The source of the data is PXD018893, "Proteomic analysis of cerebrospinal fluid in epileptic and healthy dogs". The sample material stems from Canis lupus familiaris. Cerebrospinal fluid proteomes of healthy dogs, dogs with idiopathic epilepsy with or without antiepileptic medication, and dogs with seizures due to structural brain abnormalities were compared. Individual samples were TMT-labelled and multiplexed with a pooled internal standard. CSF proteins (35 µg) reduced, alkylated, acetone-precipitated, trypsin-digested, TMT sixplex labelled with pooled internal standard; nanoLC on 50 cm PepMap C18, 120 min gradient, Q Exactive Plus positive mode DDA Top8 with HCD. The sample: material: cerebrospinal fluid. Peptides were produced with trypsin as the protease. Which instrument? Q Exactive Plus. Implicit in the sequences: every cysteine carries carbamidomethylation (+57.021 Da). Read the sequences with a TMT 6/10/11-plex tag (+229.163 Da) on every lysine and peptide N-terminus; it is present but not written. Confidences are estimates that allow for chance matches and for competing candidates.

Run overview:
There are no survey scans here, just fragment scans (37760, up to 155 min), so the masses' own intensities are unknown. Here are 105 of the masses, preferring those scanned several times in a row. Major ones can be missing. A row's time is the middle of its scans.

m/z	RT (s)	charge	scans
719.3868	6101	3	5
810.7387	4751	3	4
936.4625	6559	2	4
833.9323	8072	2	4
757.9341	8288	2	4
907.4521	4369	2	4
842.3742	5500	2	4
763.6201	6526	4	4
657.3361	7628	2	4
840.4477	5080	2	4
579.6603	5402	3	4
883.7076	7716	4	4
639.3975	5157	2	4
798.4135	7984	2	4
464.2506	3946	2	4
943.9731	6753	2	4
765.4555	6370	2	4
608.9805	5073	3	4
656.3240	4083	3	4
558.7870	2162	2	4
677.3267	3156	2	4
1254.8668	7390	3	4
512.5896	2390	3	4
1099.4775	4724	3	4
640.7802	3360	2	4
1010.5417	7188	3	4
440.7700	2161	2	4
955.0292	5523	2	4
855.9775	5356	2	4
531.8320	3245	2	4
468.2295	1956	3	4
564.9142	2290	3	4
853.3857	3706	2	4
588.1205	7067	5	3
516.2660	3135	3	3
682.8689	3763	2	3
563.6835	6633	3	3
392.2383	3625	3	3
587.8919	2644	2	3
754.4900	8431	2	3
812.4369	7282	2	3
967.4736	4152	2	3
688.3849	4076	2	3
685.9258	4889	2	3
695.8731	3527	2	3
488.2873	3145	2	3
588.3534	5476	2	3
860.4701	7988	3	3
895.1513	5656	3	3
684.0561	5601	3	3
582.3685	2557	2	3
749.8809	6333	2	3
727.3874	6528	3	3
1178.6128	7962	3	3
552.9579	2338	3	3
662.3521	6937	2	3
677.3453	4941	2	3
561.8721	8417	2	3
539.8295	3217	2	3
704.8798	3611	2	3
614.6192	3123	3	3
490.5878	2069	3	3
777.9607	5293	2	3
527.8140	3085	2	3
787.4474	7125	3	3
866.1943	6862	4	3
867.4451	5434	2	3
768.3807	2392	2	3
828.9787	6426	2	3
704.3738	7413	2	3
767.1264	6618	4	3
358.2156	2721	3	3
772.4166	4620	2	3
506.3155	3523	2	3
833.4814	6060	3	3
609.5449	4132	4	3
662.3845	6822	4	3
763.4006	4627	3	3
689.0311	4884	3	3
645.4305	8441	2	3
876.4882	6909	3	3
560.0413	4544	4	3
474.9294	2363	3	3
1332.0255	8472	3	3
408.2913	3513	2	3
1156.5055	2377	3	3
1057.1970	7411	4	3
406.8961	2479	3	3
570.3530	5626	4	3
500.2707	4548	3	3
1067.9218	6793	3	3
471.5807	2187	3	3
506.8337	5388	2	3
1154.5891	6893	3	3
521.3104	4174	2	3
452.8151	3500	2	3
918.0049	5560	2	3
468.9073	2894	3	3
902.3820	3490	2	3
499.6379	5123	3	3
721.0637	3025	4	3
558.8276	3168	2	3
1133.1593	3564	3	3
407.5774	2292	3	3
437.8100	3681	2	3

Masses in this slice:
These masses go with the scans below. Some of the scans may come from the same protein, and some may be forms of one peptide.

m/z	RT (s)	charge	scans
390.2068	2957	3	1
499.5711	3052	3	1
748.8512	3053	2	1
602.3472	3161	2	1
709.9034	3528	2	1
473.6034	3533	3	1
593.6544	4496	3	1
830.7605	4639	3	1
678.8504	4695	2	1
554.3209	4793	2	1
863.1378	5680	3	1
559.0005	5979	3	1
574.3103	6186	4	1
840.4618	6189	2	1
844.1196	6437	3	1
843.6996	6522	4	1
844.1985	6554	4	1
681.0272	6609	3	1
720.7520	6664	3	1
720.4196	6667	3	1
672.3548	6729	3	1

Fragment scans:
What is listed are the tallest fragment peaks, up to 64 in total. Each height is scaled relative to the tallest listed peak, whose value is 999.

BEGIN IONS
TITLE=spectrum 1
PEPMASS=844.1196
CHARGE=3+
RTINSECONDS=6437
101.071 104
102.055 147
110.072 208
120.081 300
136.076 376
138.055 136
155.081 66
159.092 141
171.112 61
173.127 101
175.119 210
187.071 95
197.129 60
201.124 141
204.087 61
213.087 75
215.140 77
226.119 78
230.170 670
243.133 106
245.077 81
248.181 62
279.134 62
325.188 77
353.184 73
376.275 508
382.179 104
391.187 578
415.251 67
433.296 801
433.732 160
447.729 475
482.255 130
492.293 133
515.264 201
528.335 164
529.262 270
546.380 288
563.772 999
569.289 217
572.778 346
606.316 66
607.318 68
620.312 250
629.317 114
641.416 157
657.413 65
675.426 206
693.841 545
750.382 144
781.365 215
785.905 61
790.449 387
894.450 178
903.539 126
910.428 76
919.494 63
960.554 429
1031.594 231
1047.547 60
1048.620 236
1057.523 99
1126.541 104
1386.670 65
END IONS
Identified fragments:
102.055 imm. E
110.072 imm. H
136.076 imm. Y
171.112 internal-GL
173.127 internal-SL-CO
201.124 internal-SL
213.087 internal-PD
215.140 internal-LE-CO
230.170 whole tag
243.133 internal-LE
245.077 internal-DE
376.275 y1+
382.179 b5-H2O++
391.187 b5++
433.296 y2+
447.729 b6++
482.255 b2+
529.262 b7++
546.380 y3+
563.772 b8-H2O++
569.289 b3+
572.778 b8++
620.312 b9-H2O++
629.317 b9++
657.413 y4-H2O+
675.426 y4+
693.841 b10++
750.382 b11++
781.365 b5+
785.905 b12++
790.449 y5+
894.450 b6+
903.539 y6+
960.554 y7+
1031.594 y8+
1057.523 b7+
1126.541 b8-H2O+
1386.670 b10+
Sequences that fit:
1) DHSPDLYSLELAGLDEIGK, probability 99%
Protein: Renin receptor (A0A8C0RIN1)

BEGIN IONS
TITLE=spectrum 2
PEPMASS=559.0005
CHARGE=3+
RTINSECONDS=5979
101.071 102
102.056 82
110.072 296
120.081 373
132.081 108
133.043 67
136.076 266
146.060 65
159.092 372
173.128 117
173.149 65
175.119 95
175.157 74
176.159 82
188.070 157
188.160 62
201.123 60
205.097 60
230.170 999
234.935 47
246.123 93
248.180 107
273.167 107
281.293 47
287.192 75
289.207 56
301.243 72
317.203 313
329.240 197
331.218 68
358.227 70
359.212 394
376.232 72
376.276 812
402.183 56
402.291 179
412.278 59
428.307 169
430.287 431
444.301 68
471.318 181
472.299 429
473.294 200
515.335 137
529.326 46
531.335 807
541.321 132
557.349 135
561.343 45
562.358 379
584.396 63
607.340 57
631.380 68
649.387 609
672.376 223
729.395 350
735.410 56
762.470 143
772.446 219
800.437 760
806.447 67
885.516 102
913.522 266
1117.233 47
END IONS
Identified fragments:
102.056 imm. E
159.092 imm. W
230.170 whole tag
273.167 y2-NH3++
301.243 a1+
329.240 b1+
376.276 y1+
428.307 b2+
557.349 b3+
562.358 y2+
631.380 y3-H2O+
649.387 y3+
672.376 b4+
729.395 b5+
762.470 y4+
800.437 b6+
913.522 b7+
Sequences that fit:
1) VVEN[+0.9840]GALLSWK, probability 99%
Protein: Dystroglycan 1 (DAG1, Q9TSZ6)

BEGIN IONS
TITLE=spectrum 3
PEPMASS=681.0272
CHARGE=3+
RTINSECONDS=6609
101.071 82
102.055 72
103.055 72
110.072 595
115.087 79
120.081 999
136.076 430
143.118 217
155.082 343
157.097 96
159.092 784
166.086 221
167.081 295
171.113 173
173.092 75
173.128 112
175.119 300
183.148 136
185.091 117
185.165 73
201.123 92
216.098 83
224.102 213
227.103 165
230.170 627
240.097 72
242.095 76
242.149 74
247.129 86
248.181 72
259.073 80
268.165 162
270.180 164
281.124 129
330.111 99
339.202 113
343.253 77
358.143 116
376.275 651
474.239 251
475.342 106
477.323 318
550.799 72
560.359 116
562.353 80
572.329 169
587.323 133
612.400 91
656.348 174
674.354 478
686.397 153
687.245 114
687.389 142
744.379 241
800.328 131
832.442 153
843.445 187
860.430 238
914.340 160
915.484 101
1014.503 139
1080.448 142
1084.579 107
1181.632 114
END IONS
Identified fragments:
102.055 imm. E
110.072 imm. H
120.081 imm. F
159.092 imm. W
175.119 y1+
230.170 whole tag
242.149 internal-GLA
268.165 internal-PGL
339.202 internal-PGLA
474.239 b2+
572.329 y4+
587.323 b3+
656.348 b4-H2O+
674.354 b4+
744.379 y6+
832.442 a5+
843.445 y7+
860.430 b5+
1014.503 b7+
1084.579 y10+
1181.632 y11+
Sequences that fit:
1) EDLSWPGLAVGDLFHR, probability 99%
Protein: Renin receptor (A0A8C0RIN1)

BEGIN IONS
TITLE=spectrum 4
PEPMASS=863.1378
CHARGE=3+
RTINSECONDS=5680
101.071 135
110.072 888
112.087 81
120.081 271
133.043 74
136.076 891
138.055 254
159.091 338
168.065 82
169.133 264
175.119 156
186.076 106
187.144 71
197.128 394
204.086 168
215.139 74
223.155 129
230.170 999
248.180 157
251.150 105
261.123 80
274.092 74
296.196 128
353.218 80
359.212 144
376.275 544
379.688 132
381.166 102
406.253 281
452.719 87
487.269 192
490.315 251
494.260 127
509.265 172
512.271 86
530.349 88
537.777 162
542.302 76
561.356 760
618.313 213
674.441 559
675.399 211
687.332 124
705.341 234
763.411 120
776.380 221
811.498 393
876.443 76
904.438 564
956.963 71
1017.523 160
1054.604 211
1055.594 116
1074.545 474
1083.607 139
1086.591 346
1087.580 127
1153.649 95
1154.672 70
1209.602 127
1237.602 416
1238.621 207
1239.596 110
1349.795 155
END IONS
Identified fragments:
101.071 imm. Q
110.072 imm. H
136.076 imm. Y
159.091 imm. W
169.133 internal-PV-CO
197.128 internal-PV
223.155 internal-HI-CO
230.170 whole tag
251.150 internal-HI
261.123 internal-YP
296.196 internal-PVV
353.218 internal-PVVG
359.212 b1+
376.275 y1+
381.166 internal-GWH
406.253 y5++
487.269 b3+
490.315 y2+
561.356 y3+
618.313 b4+
674.441 y4+
675.399 y10++
687.332 b5-H2O+
705.341 b5+
776.380 b6+
811.498 y5+
876.443 a7+
904.438 b7+
1017.523 b8+
1054.604 y7+
1074.545 b9+
1237.602 b10+
1349.795 y10+
Sequences that fit:
1) EGAMSAQLGYPVVGWHIANK at M+1, probability 99%
Protein: Dystroglycan 1 (DAG1, Q9TSZ6)

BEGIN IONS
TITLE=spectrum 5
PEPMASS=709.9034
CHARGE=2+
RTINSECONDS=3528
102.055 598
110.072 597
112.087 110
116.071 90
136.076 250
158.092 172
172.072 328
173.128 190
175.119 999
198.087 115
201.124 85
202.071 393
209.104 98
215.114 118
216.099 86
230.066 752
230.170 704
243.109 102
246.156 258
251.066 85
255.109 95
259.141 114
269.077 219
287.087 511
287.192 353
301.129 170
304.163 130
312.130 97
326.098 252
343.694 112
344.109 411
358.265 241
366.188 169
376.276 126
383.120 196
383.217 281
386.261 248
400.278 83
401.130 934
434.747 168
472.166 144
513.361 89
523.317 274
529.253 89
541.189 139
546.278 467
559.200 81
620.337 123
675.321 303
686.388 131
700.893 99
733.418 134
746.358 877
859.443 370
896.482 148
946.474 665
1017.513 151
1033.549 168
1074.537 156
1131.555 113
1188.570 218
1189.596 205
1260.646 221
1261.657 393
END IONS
Identified fragments:
110.072 imm. H
112.087 imm. R-NH3
136.076 imm. Y
158.092 y1-NH3+
175.119 y1+
230.170 whole tag
259.141 y2-NH3+
287.192 b1+
358.265 a2+
386.261 b2+
434.747 b6-H2O++
523.317 b3+
620.337 y6+
686.388 b4+
700.893 prec-H2O++
733.418 y7+
896.482 y8+
1033.549 y9+
Sequences that fit:
1) GVHYISVSATR, probability 99%
Protein: Dystroglycan 1 (DAG1, Q9TSZ6)

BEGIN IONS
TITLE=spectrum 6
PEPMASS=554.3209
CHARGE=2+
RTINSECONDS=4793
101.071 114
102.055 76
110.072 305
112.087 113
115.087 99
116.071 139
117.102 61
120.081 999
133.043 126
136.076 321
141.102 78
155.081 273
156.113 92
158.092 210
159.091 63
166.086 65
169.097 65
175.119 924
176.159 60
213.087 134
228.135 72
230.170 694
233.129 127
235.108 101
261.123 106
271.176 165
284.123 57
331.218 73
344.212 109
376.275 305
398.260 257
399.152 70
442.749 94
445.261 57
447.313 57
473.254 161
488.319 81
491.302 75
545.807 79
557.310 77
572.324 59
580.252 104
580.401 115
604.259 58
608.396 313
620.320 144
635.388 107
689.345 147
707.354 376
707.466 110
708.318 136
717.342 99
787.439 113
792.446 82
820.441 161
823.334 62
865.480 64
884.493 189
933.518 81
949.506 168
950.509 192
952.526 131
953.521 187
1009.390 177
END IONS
Identified fragments:
102.055 imm. E
112.087 imm. R-NH3
120.081 imm. F
158.092 y1-NH3+
175.119 y1+
230.170 whole tag
271.176 y2-NH3+
344.212 b1+
445.261 a2+
473.254 b2+
488.319 y4+
545.807 prec-NH3++
620.320 b3+
635.388 y5+
689.345 b4-H2O+
707.354 b4+
792.446 a5+
820.441 b5+
933.518 b6+
Sequences that fit:
1) NEFSILR, probability 99%
Protein: Renin receptor (A0A8C0RIN1)

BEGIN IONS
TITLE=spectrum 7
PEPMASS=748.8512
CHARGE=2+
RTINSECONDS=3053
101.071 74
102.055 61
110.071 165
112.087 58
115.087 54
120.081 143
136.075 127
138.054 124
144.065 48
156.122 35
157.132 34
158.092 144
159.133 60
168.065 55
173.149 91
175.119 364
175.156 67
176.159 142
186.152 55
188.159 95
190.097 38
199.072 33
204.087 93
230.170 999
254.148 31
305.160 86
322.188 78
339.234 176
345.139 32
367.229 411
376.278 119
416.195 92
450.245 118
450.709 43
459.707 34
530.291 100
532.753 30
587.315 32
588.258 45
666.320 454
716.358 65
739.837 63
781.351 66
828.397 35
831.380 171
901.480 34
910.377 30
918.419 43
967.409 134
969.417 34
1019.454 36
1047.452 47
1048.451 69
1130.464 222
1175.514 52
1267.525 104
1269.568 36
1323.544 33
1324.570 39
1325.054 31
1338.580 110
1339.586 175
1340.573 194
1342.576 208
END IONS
Identified fragments:
101.071 imm. Q
102.055 imm. E
110.071 imm. H
112.087 imm. R-NH3
120.081 imm. F
136.075 imm. Y
158.092 y1-NH3+
175.119 y1+
230.170 whole tag
305.160 y2-NH3+
322.188 y2+
339.234 a1+
345.139 internal-SEQ
367.229 b1+
416.195 b5++
450.245 y3+
450.709 b6-H2O++
459.707 b6++
530.291 b2+
587.315 b3+
588.258 b8++
666.320 y5+
716.358 b4+
739.837 prec-H2O++
781.351 y6+
831.380 b5+
910.377 y7+
918.419 b6+
967.409 y8+
1047.452 b7+
1130.464 y9+
1175.514 b8+
Sequences that fit:
1) HYGEDSEQFR, probability 99%
Protein: Renin receptor (A0A8C0RIN1)

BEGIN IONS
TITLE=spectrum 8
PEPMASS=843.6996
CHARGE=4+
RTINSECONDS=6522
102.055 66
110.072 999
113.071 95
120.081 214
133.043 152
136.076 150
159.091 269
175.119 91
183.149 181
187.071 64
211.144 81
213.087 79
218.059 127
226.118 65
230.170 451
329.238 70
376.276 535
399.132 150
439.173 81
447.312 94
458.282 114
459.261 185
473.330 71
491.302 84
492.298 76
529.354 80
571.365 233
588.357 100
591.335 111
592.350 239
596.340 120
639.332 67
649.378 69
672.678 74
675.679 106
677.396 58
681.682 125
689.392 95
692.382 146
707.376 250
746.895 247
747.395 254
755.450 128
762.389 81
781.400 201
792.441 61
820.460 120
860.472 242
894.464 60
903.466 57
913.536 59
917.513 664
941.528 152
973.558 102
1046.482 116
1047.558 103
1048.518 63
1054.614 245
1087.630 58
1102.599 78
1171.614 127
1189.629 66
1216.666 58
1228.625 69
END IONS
Identified fragments:
102.055 imm. E
110.072 imm. H
159.091 imm. W
183.149 internal-LP-CO
187.071 internal-EG
211.144 internal-LP
213.087 internal-DP
226.118 internal-PQ
230.170 whole tag
376.276 y1+
439.173 internal-HWD
458.282 b2+
459.261 y6++
491.302 y2+
571.365 b3+
592.350 y3+
596.340 b8++
681.682 b15+++
707.376 y4+
746.895 b10++
747.395 b10++ isotope
755.450 b5+
762.389 b17+++
781.400 b18+++
820.460 y5+
913.536 a6+
917.513 y6+
941.528 b6+
1054.614 b7+
1087.630 y8+
1216.666 y9+
Sequences that fit:
1) EVLPSWLHWDPQSHTLEGLPLDTDK, probability 98%
Protein: Dystroglycan 1 (DAG1, Q9TSZ6)

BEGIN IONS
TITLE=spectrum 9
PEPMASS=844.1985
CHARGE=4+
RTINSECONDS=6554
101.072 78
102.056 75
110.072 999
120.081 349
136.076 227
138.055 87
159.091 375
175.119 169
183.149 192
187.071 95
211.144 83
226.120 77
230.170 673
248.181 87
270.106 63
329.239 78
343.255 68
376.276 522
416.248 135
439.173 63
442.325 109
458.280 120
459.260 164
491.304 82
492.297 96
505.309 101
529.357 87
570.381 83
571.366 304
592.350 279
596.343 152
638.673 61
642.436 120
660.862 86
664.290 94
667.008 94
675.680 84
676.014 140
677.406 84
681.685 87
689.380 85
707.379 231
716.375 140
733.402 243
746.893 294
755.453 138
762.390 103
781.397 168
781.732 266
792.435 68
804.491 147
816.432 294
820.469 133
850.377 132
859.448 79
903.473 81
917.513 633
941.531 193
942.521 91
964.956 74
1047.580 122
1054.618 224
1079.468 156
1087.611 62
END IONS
Identified fragments:
101.072 imm. Q
102.056 imm. E
110.072 imm. H
159.091 imm. W
183.149 internal-LP-CO
187.071 internal-EG
211.144 internal-LP
226.120 internal-PQ
230.170 whole tag
376.276 y1+
439.173 internal-HWD
458.280 b2+
459.260 y6++
491.304 y2+
571.366 b3+
592.350 y3+
596.343 b8++
681.685 b15+++
689.380 b9++
707.379 y4+
746.893 b10++
755.453 b5+
762.390 b17+++
781.397 b18+++
781.732 b18+++ isotope
820.469 y5+
859.448 b12++
917.513 y6+
941.531 b6+
1054.618 b7+
1087.611 y8+
Sequences that fit:
1) EVLPSWLHWDPQSHTLEGLPLDTDK at M+2, probability 98%
Protein: Dystroglycan 1 (DAG1, Q9TSZ6)

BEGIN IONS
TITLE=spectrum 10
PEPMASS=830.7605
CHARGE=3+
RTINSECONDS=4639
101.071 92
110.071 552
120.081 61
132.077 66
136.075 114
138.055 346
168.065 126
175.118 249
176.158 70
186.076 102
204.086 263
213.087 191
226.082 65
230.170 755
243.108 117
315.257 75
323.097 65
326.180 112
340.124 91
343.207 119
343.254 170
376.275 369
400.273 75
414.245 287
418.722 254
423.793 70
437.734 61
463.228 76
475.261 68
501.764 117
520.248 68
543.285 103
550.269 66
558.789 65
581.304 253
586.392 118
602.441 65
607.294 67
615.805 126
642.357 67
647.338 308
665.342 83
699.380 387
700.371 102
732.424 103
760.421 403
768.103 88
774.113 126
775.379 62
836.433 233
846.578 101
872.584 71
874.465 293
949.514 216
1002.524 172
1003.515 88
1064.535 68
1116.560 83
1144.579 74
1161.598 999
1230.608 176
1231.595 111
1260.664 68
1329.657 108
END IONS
Identified fragments:
101.071 imm. Q
110.071 imm. H
175.118 y1+
213.087 internal-PD
230.170 whole tag
243.108 internal-NQ
315.257 a1+
326.180 y3-NH3+
343.207 y3+
343.254 b1+
400.273 b2+
414.245 y4+
418.722 y8++
463.228 internal-PDIH
475.261 y9++
520.248 internal-PDIHG
543.285 y5+
581.304 y11++
642.357 y6+
647.338 b4+
699.380 y7+
732.424 a5+
760.421 b5+
836.433 y8+
874.465 b6+
949.514 y9+
1002.524 b7+
1064.535 y10+
1116.560 b8+
1144.579 y11-NH3+
1161.598 y11+
1230.608 b9+
1260.664 y12+
1329.657 b10+
Sequences that fit:
1) LGCSLNQNNVPDIHGVEAPAR, probability 99%
Protein: Dystroglycan 1 (DAG1, Q9TSZ6)

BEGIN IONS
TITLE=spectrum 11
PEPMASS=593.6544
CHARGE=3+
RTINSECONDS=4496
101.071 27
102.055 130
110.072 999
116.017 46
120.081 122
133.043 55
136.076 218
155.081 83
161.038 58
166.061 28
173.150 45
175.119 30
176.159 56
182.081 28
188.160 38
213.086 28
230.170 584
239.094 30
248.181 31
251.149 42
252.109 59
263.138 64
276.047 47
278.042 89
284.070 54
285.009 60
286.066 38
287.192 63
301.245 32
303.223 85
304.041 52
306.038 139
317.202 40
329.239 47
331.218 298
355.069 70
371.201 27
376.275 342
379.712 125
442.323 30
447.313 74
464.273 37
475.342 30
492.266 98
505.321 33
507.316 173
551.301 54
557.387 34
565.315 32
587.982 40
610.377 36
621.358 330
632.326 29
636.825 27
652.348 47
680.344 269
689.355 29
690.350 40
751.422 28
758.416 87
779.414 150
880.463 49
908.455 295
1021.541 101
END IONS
Identified fragments:
102.055 imm. E
110.072 imm. H
120.081 imm. F
230.170 whole tag
251.149 internal-LH
252.109 internal-HN
317.202 b1+
371.201 y4-NH3++
376.275 y1+
379.712 y4++
464.273 b2+
492.266 y6-NH3++
507.316 y2+
551.301 b3+
587.982 prec-NH3+++
621.358 y3+
636.825 b9++
652.348 a4+
680.344 b4+
751.422 a5+
758.416 y4+
779.414 b5+
880.463 a6+
908.455 b6+
1021.541 b7+
Sequences that fit:
1) SFSEVELHNMK, probability 99%
Protein: Dystroglycan 1 (DAG1, Q9TSZ6)

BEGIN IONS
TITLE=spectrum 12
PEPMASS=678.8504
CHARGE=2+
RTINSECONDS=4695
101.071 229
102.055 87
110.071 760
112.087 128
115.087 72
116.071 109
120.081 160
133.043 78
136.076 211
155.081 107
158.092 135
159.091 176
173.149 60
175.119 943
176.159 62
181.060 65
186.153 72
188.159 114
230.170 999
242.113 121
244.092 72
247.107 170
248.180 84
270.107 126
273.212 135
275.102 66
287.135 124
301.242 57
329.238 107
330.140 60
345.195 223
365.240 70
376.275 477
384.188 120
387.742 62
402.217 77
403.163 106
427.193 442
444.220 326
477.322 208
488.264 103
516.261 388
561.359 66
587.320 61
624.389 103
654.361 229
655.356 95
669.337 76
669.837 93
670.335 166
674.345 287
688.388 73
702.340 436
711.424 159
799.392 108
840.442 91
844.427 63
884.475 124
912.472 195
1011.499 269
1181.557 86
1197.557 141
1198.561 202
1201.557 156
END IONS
Identified fragments:
112.087 imm. R-NH3
158.092 y1-NH3+
159.091 imm. W
175.119 y1+
230.170 whole tag
270.107 internal-PGD
330.140 y3-NH3+
345.195 b1+
402.217 b2+
427.193 y4-NH3+
444.220 y4+
488.264 a3+
516.261 b3+
654.361 y6+
669.337 prec-H2O++
669.837 prec-NH3++
670.335 prec-NH3++ isotope
674.345 a4+
702.340 b4+
799.392 b5+
840.442 y7+
912.472 b6+
1011.499 y9+
Sequences that fit:
1) DGNWPIPGDR at M+1, probability 99%
Protein: Renin receptor (A0A8C0RIN1)

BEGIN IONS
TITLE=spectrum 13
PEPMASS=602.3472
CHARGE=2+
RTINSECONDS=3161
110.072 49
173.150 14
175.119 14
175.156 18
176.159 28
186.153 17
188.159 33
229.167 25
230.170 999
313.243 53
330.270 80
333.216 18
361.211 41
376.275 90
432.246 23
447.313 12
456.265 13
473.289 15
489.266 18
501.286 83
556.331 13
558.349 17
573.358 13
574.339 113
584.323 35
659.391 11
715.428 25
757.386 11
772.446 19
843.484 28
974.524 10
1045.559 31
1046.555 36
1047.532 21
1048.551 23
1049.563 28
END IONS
Identified fragments:
230.170 whole tag
333.216 a1+
361.211 b1+
376.275 y1+
432.246 b2+
447.313 y2+
489.266 b3+
715.428 y5+
757.386 b6+
772.446 y6+
843.484 y7+
Sequences that fit:
1) MAGPGNAK, probability 80%
2) something unlisted, probability 20%
Protein: Dystroglycan 1 (DAG1, Q9TSZ6), if the peptide is right

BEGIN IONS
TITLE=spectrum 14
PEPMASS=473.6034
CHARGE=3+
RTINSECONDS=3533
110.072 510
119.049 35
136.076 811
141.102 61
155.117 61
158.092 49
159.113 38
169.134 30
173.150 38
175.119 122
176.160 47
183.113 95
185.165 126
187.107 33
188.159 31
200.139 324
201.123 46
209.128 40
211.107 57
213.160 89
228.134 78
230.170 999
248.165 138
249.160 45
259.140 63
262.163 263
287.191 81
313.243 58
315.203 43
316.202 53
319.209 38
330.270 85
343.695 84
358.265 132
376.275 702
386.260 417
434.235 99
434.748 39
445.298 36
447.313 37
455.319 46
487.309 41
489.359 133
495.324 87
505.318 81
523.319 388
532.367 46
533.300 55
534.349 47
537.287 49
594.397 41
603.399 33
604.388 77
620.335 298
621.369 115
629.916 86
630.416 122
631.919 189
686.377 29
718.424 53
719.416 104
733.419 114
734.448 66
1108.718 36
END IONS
Same neutral mass as scan 5, in a different charge state and at about the same time. Recurring here: scan 5's b1+, b2+, b3+, b4+, y1+, y6+ and y7+.
Identified fragments:
110.072 imm. H
136.076 imm. Y
158.092 y1-NH3+
159.113 internal-SV-CO
175.119 y1+
183.113 internal-IS-H2O
187.107 internal-SV
201.123 internal-IS
230.170 whole tag
259.140 y2-NH3+
262.163 b3++
287.191 b1+
343.695 b4++
358.265 a2+
386.260 b2+
434.235 y4+
434.748 b6-H2O++
495.324 a3+
523.319 b3+
533.300 y5+
620.335 y6+
686.377 b4+
733.419 y7+
Sequences that fit:
1) GVHYISVSATR, probability 99%
Protein: Dystroglycan 1 (DAG1, Q9TSZ6)

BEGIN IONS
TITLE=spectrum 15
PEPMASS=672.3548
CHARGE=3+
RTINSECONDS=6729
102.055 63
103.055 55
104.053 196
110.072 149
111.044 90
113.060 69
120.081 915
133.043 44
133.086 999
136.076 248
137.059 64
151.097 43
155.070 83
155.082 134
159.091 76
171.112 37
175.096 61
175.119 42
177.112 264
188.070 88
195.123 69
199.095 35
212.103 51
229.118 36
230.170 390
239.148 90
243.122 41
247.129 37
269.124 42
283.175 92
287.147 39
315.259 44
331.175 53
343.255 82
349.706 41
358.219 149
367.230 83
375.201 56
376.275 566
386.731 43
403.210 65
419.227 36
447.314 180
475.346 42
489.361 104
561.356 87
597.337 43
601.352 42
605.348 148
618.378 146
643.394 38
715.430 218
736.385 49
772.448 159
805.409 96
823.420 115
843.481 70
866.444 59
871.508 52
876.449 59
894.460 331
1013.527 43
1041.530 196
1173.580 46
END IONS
Identified fragments:
104.053 imm. M
120.081 imm. F
155.082 internal-GP
212.103 internal-GPG
230.170 whole tag
269.124 internal-PGN
315.259 a1+
343.255 b1+
349.706 y5-NH3++
358.219 y5++
376.275 y1+
386.731 y6++
447.314 y2+
561.356 y3+
601.352 y4-NH3+
605.348 b3+
618.378 y4+
715.430 y5+
736.385 b4+
772.448 y6+
805.409 b5-H2O+
823.420 b5+
843.481 y7+
876.449 b6-H2O+
894.460 b6+
1013.527 a7+
1041.530 b7+
Sequences that fit:
1) LFDMSAFMAGPGNAK, probability 99%
Protein: Dystroglycan 1 (DAG1, Q9TSZ6)

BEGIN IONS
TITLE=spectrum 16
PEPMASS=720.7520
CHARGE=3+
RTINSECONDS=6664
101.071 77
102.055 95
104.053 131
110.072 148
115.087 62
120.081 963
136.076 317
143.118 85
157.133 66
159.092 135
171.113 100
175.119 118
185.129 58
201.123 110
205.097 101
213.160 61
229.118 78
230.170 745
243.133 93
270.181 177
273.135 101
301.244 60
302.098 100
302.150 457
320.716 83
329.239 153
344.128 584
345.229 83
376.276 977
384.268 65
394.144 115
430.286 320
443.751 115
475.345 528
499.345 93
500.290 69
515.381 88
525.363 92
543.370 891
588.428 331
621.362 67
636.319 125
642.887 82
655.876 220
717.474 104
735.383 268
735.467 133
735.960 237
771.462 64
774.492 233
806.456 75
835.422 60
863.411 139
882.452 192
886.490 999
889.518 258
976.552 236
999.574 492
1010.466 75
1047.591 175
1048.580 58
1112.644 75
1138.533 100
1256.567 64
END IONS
Identified fragments:
102.055 imm. E
104.053 imm. M
157.133 internal-IA-CO
185.129 internal-IA
201.123 internal-DL-CO
213.160 internal-LV
229.118 internal-DL
230.170 whole tag
243.133 internal-EL
301.244 a1+
302.098 internal-N[+0.9840]GE
329.239 b1+
344.128 internal-PMD
376.276 y1+
430.286 b2+
475.345 y2+
515.381 a3+
525.363 b3-H2O+
543.370 b3+
588.428 y3+
717.474 y4+
771.462 b5+
774.492 y5+
886.490 b6+
889.518 y6+
976.552 y7+
999.574 b7+
1047.591 y8+
Sequences that fit:
1) VTIPMDLIASN[+0.9840]GELVK at M+1, probability 90%
Protein: Dystroglycan 1 (DAG1, Q9TSZ6)

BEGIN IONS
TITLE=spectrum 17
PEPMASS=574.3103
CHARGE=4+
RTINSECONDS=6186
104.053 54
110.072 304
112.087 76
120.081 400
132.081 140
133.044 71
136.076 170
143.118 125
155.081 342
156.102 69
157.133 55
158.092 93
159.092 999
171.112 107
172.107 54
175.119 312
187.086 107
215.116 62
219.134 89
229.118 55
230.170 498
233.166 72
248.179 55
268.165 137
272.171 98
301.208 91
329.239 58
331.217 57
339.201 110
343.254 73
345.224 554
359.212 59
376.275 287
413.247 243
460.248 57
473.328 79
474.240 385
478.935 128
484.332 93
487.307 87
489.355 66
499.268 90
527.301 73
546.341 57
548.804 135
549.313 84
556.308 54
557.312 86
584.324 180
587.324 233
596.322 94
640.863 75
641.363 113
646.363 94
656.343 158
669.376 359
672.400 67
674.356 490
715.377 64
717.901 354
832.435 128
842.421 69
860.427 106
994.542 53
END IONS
Relative to scan 3, the neutral mass is about 253.15 Da heavier. The peaks in common include scan 3's b2+, b3+, b4+, b5+ and y1+.
Identified fragments:
110.072 imm. H
112.087 imm. R-NH3
120.081 imm. F
143.118 internal-GL-CO
155.081 internal-PG
158.092 y1-NH3+
159.092 imm. W
171.112 internal-GL
175.119 y1+
229.118 internal-DL
230.170 whole tag
268.165 internal-PGL
272.171 y2+
331.217 a1+
339.201 internal-PGLA
359.212 b1+
413.247 y6++
474.240 b2+
478.935 y13+++
499.268 y8++
548.804 y9++
584.324 y10++
587.324 b3+
640.863 y11++
641.363 y11++ isotope
646.363 a4+
656.343 b4-H2O+
669.376 y12++
674.356 b4+
717.901 y13++
832.435 a5+
842.421 b5-H2O+
860.427 b5+
Sequences that fit:
1) EDLSWPGLAVGDLFHRPR, probability 99%
Protein: Renin receptor (A0A8C0RIN1)

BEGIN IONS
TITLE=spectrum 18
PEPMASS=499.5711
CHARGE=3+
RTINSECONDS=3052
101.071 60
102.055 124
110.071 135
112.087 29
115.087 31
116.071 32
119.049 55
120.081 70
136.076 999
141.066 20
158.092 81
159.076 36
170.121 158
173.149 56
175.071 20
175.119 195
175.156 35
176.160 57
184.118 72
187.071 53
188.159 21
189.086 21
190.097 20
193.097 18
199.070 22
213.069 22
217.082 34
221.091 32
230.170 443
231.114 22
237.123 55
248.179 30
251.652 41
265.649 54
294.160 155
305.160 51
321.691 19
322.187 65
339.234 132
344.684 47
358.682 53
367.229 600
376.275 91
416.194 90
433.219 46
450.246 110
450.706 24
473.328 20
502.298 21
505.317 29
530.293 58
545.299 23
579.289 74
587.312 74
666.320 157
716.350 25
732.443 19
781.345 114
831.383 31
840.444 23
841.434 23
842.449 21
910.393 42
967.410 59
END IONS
Same neutral mass as scan 7, at another charge and at about the same time. The peaks in common include that scan's b5++, y1+, y2+, y3+, y5+, y6+, y7+ and y8+.
Identified fragments:
101.071 imm. Q
102.055 imm. E
110.071 imm. H
112.087 imm. R-NH3
120.081 imm. F
136.076 imm. Y
158.092 y1-NH3+
159.076 internal-GE-CO
175.119 y1+
184.118 b1++
187.071 internal-GE
189.086 internal-SE-CO
193.097 internal-YG-CO
199.070 internal-SE-H2O
217.082 internal-SE
221.091 internal-YG
230.170 whole tag
265.649 b2++
294.160 b3++
305.160 y2-NH3+
322.187 y2+
339.234 a1+
358.682 b4++
367.229 b1+
416.194 b5++
433.219 y3-NH3+
450.246 y3+
450.706 b6-H2O++
502.298 a2+
530.293 b2+
579.289 y4+
587.312 b3+
666.320 y5+
716.350 b4+
781.345 y6+
831.383 b5+
910.393 y7+
967.410 y8+
Sequences that fit:
1) HYGEDSEQFR, probability 99%
Protein: Renin receptor (A0A8C0RIN1)

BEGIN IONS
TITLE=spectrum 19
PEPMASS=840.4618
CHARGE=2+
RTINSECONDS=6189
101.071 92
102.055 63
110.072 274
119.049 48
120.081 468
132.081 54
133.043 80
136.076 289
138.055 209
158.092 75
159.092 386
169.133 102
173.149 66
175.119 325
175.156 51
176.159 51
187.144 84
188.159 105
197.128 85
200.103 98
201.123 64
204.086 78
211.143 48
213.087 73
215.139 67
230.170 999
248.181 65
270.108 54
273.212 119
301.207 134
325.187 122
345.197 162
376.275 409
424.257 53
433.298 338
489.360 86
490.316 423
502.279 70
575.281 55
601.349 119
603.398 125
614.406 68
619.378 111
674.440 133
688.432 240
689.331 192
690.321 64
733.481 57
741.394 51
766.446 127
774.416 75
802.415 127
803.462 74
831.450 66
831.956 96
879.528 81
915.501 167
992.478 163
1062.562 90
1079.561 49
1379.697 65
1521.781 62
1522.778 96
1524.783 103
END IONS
Identified fragments:
102.055 imm. E
120.081 imm. F
158.092 y1-NH3+
175.119 y1+
230.170 whole tag
273.212 a1+
301.207 b1+
502.279 b3+
601.349 b4+
688.432 y6+
803.462 y7+
831.450 prec-H2O++
831.956 prec-NH3++
992.478 b7+
1062.562 y9-NH3+
1079.561 y9+
1379.697 y12+
Sequences that fit:
1) ANSVFEDLSVTLR, probability 99%
Protein: Renin receptor (A0A8C0RIN1)
Looks chimeric with: DTENILFWGK (2+, m/z 840.97): y1+ 376.275, y2+ 433.298, b3+ 575.281, y3+ 619.378, b4+ 689.331, y4+ 766.446, b5+ 802.415, y5+ 879.528, b6+ 915.501

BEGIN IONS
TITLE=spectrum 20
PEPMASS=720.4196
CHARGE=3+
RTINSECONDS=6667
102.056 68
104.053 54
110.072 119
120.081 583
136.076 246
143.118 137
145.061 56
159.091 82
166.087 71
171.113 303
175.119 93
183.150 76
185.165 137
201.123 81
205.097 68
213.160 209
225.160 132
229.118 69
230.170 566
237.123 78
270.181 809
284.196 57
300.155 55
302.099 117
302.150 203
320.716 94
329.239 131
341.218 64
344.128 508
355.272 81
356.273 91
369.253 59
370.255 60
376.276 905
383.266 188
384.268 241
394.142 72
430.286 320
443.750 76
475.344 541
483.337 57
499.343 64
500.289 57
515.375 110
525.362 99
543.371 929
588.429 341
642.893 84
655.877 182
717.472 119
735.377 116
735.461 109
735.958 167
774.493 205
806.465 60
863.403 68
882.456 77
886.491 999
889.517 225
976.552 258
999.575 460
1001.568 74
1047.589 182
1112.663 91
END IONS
Identified fragments:
102.056 imm. E
104.053 imm. M
185.165 internal-LV-CO
201.123 internal-DL-CO
213.160 internal-LV
229.118 internal-DL
230.170 whole tag
300.155 internal-GEL
302.099 internal-N[+0.9840]GE
329.239 b1+
344.128 internal-PMD
376.276 y1+
430.286 b2+
475.344 y2+
515.375 a3+
525.362 b3-H2O+
543.371 b3+
588.429 y3+
717.472 y4+
774.493 y5+
886.491 b6+
889.517 y6+
976.552 y7+
999.575 b7+
1047.589 y8+
1112.663 b8+
Sequences that fit:
1) VTIPMDLIASN[+0.9840]GELVK, probability 99%
Protein: Dystroglycan 1 (DAG1, Q9TSZ6)

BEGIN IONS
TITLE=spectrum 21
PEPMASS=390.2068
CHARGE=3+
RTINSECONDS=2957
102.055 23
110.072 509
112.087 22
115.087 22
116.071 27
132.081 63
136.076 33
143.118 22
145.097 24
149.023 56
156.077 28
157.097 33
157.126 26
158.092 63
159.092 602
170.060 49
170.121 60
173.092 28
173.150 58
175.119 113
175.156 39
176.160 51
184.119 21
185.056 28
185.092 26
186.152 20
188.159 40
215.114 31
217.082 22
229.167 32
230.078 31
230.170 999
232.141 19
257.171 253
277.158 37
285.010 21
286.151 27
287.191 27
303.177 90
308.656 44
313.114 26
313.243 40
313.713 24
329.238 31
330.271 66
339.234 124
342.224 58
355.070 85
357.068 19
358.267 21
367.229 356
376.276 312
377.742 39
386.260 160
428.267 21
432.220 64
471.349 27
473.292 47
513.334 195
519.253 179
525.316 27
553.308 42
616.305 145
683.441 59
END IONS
Identified fragments:
102.055 imm. E
110.072 imm. H
112.087 imm. R-NH3
157.097 internal-PS-CO
158.092 y1-NH3+
159.092 imm. W
175.119 y1+
184.119 b1++
185.092 internal-PS
215.114 y2-NH3+
217.082 internal-SE
230.170 whole tag
232.141 y2+
277.158 b2++
286.151 y3-NH3+
303.177 y3+
308.656 y6++
339.234 a1+
367.229 b1+
432.220 y4+
519.253 y5+
525.316 a2+
553.308 b2+
616.305 y6+
Sequences that fit:
1) HWPSEAGR, probability 99%
Protein: Dystroglycan 1 (DAG1, Q9TSZ6)

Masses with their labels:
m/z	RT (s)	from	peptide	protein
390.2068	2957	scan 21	HWPSEAGR	DAG1
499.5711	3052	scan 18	HYGEDSEQFR	Renin receptor (A0A8C0RIN1)
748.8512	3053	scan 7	HYGEDSEQFR	Renin receptor (A0A8C0RIN1)
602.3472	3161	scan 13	MAGPGNAK (uncertain)	DAG1, if the peptide is right
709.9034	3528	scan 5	GVHYISVSATR	DAG1
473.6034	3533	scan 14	GVHYISVSATR	DAG1
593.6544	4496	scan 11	SFSEVELHNMK	DAG1
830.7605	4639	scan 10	LGCSLNQNNVPDIHGVEAPAR	DAG1
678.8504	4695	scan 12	DGNWPIPGDR at M+1	Renin receptor (A0A8C0RIN1)
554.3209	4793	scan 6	NEFSILR	Renin receptor (A0A8C0RIN1)
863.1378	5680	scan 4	EGAMSAQLGYPVVGWHIANK at M+1	DAG1
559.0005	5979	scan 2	VVEN[+0.9840]GALLSWK	DAG1
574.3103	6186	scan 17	EDLSWPGLAVGDLFHRPR	Renin receptor (A0A8C0RIN1)
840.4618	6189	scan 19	ANSVFEDLSVTLR	Renin receptor (A0A8C0RIN1)
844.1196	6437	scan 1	DHSPDLYSLELAGLDEIGK	Renin receptor (A0A8C0RIN1)
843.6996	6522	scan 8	EVLPSWLHWDPQSHTLEGLPLDTDK	DAG1
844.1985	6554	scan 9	EVLPSWLHWDPQSHTLEGLPLDTDK at M+2	DAG1
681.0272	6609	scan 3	EDLSWPGLAVGDLFHR	Renin receptor (A0A8C0RIN1)
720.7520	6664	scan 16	VTIPMDLIASN[+0.9840]GELVK at M+1	DAG1
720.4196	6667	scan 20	VTIPMDLIASN[+0.9840]GELVK	DAG1
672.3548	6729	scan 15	LFDMSAFMAGPGNAK	DAG1

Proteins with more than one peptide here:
- Scans 1, 3, 6, 7, 12, 17, 18 and 19: 7 peptides of Renin receptor (A0A8C0RIN1). These scans cover residues 31-37, 46-55, 70-87, 154-166 and 220-248 of its 364 residues.
- Scans 2, 4, 5, 8, 9, 10, 11, 14, 15, 16, 20 and 21: 9 peptides of Dystroglycan 1 (DAG1, Q9TSZ6). These scans cover residues 30-37, 77-92, 99-134, 213-223, 232-246 and 248-299 of its 892 residues. Scan 13 may belong here too.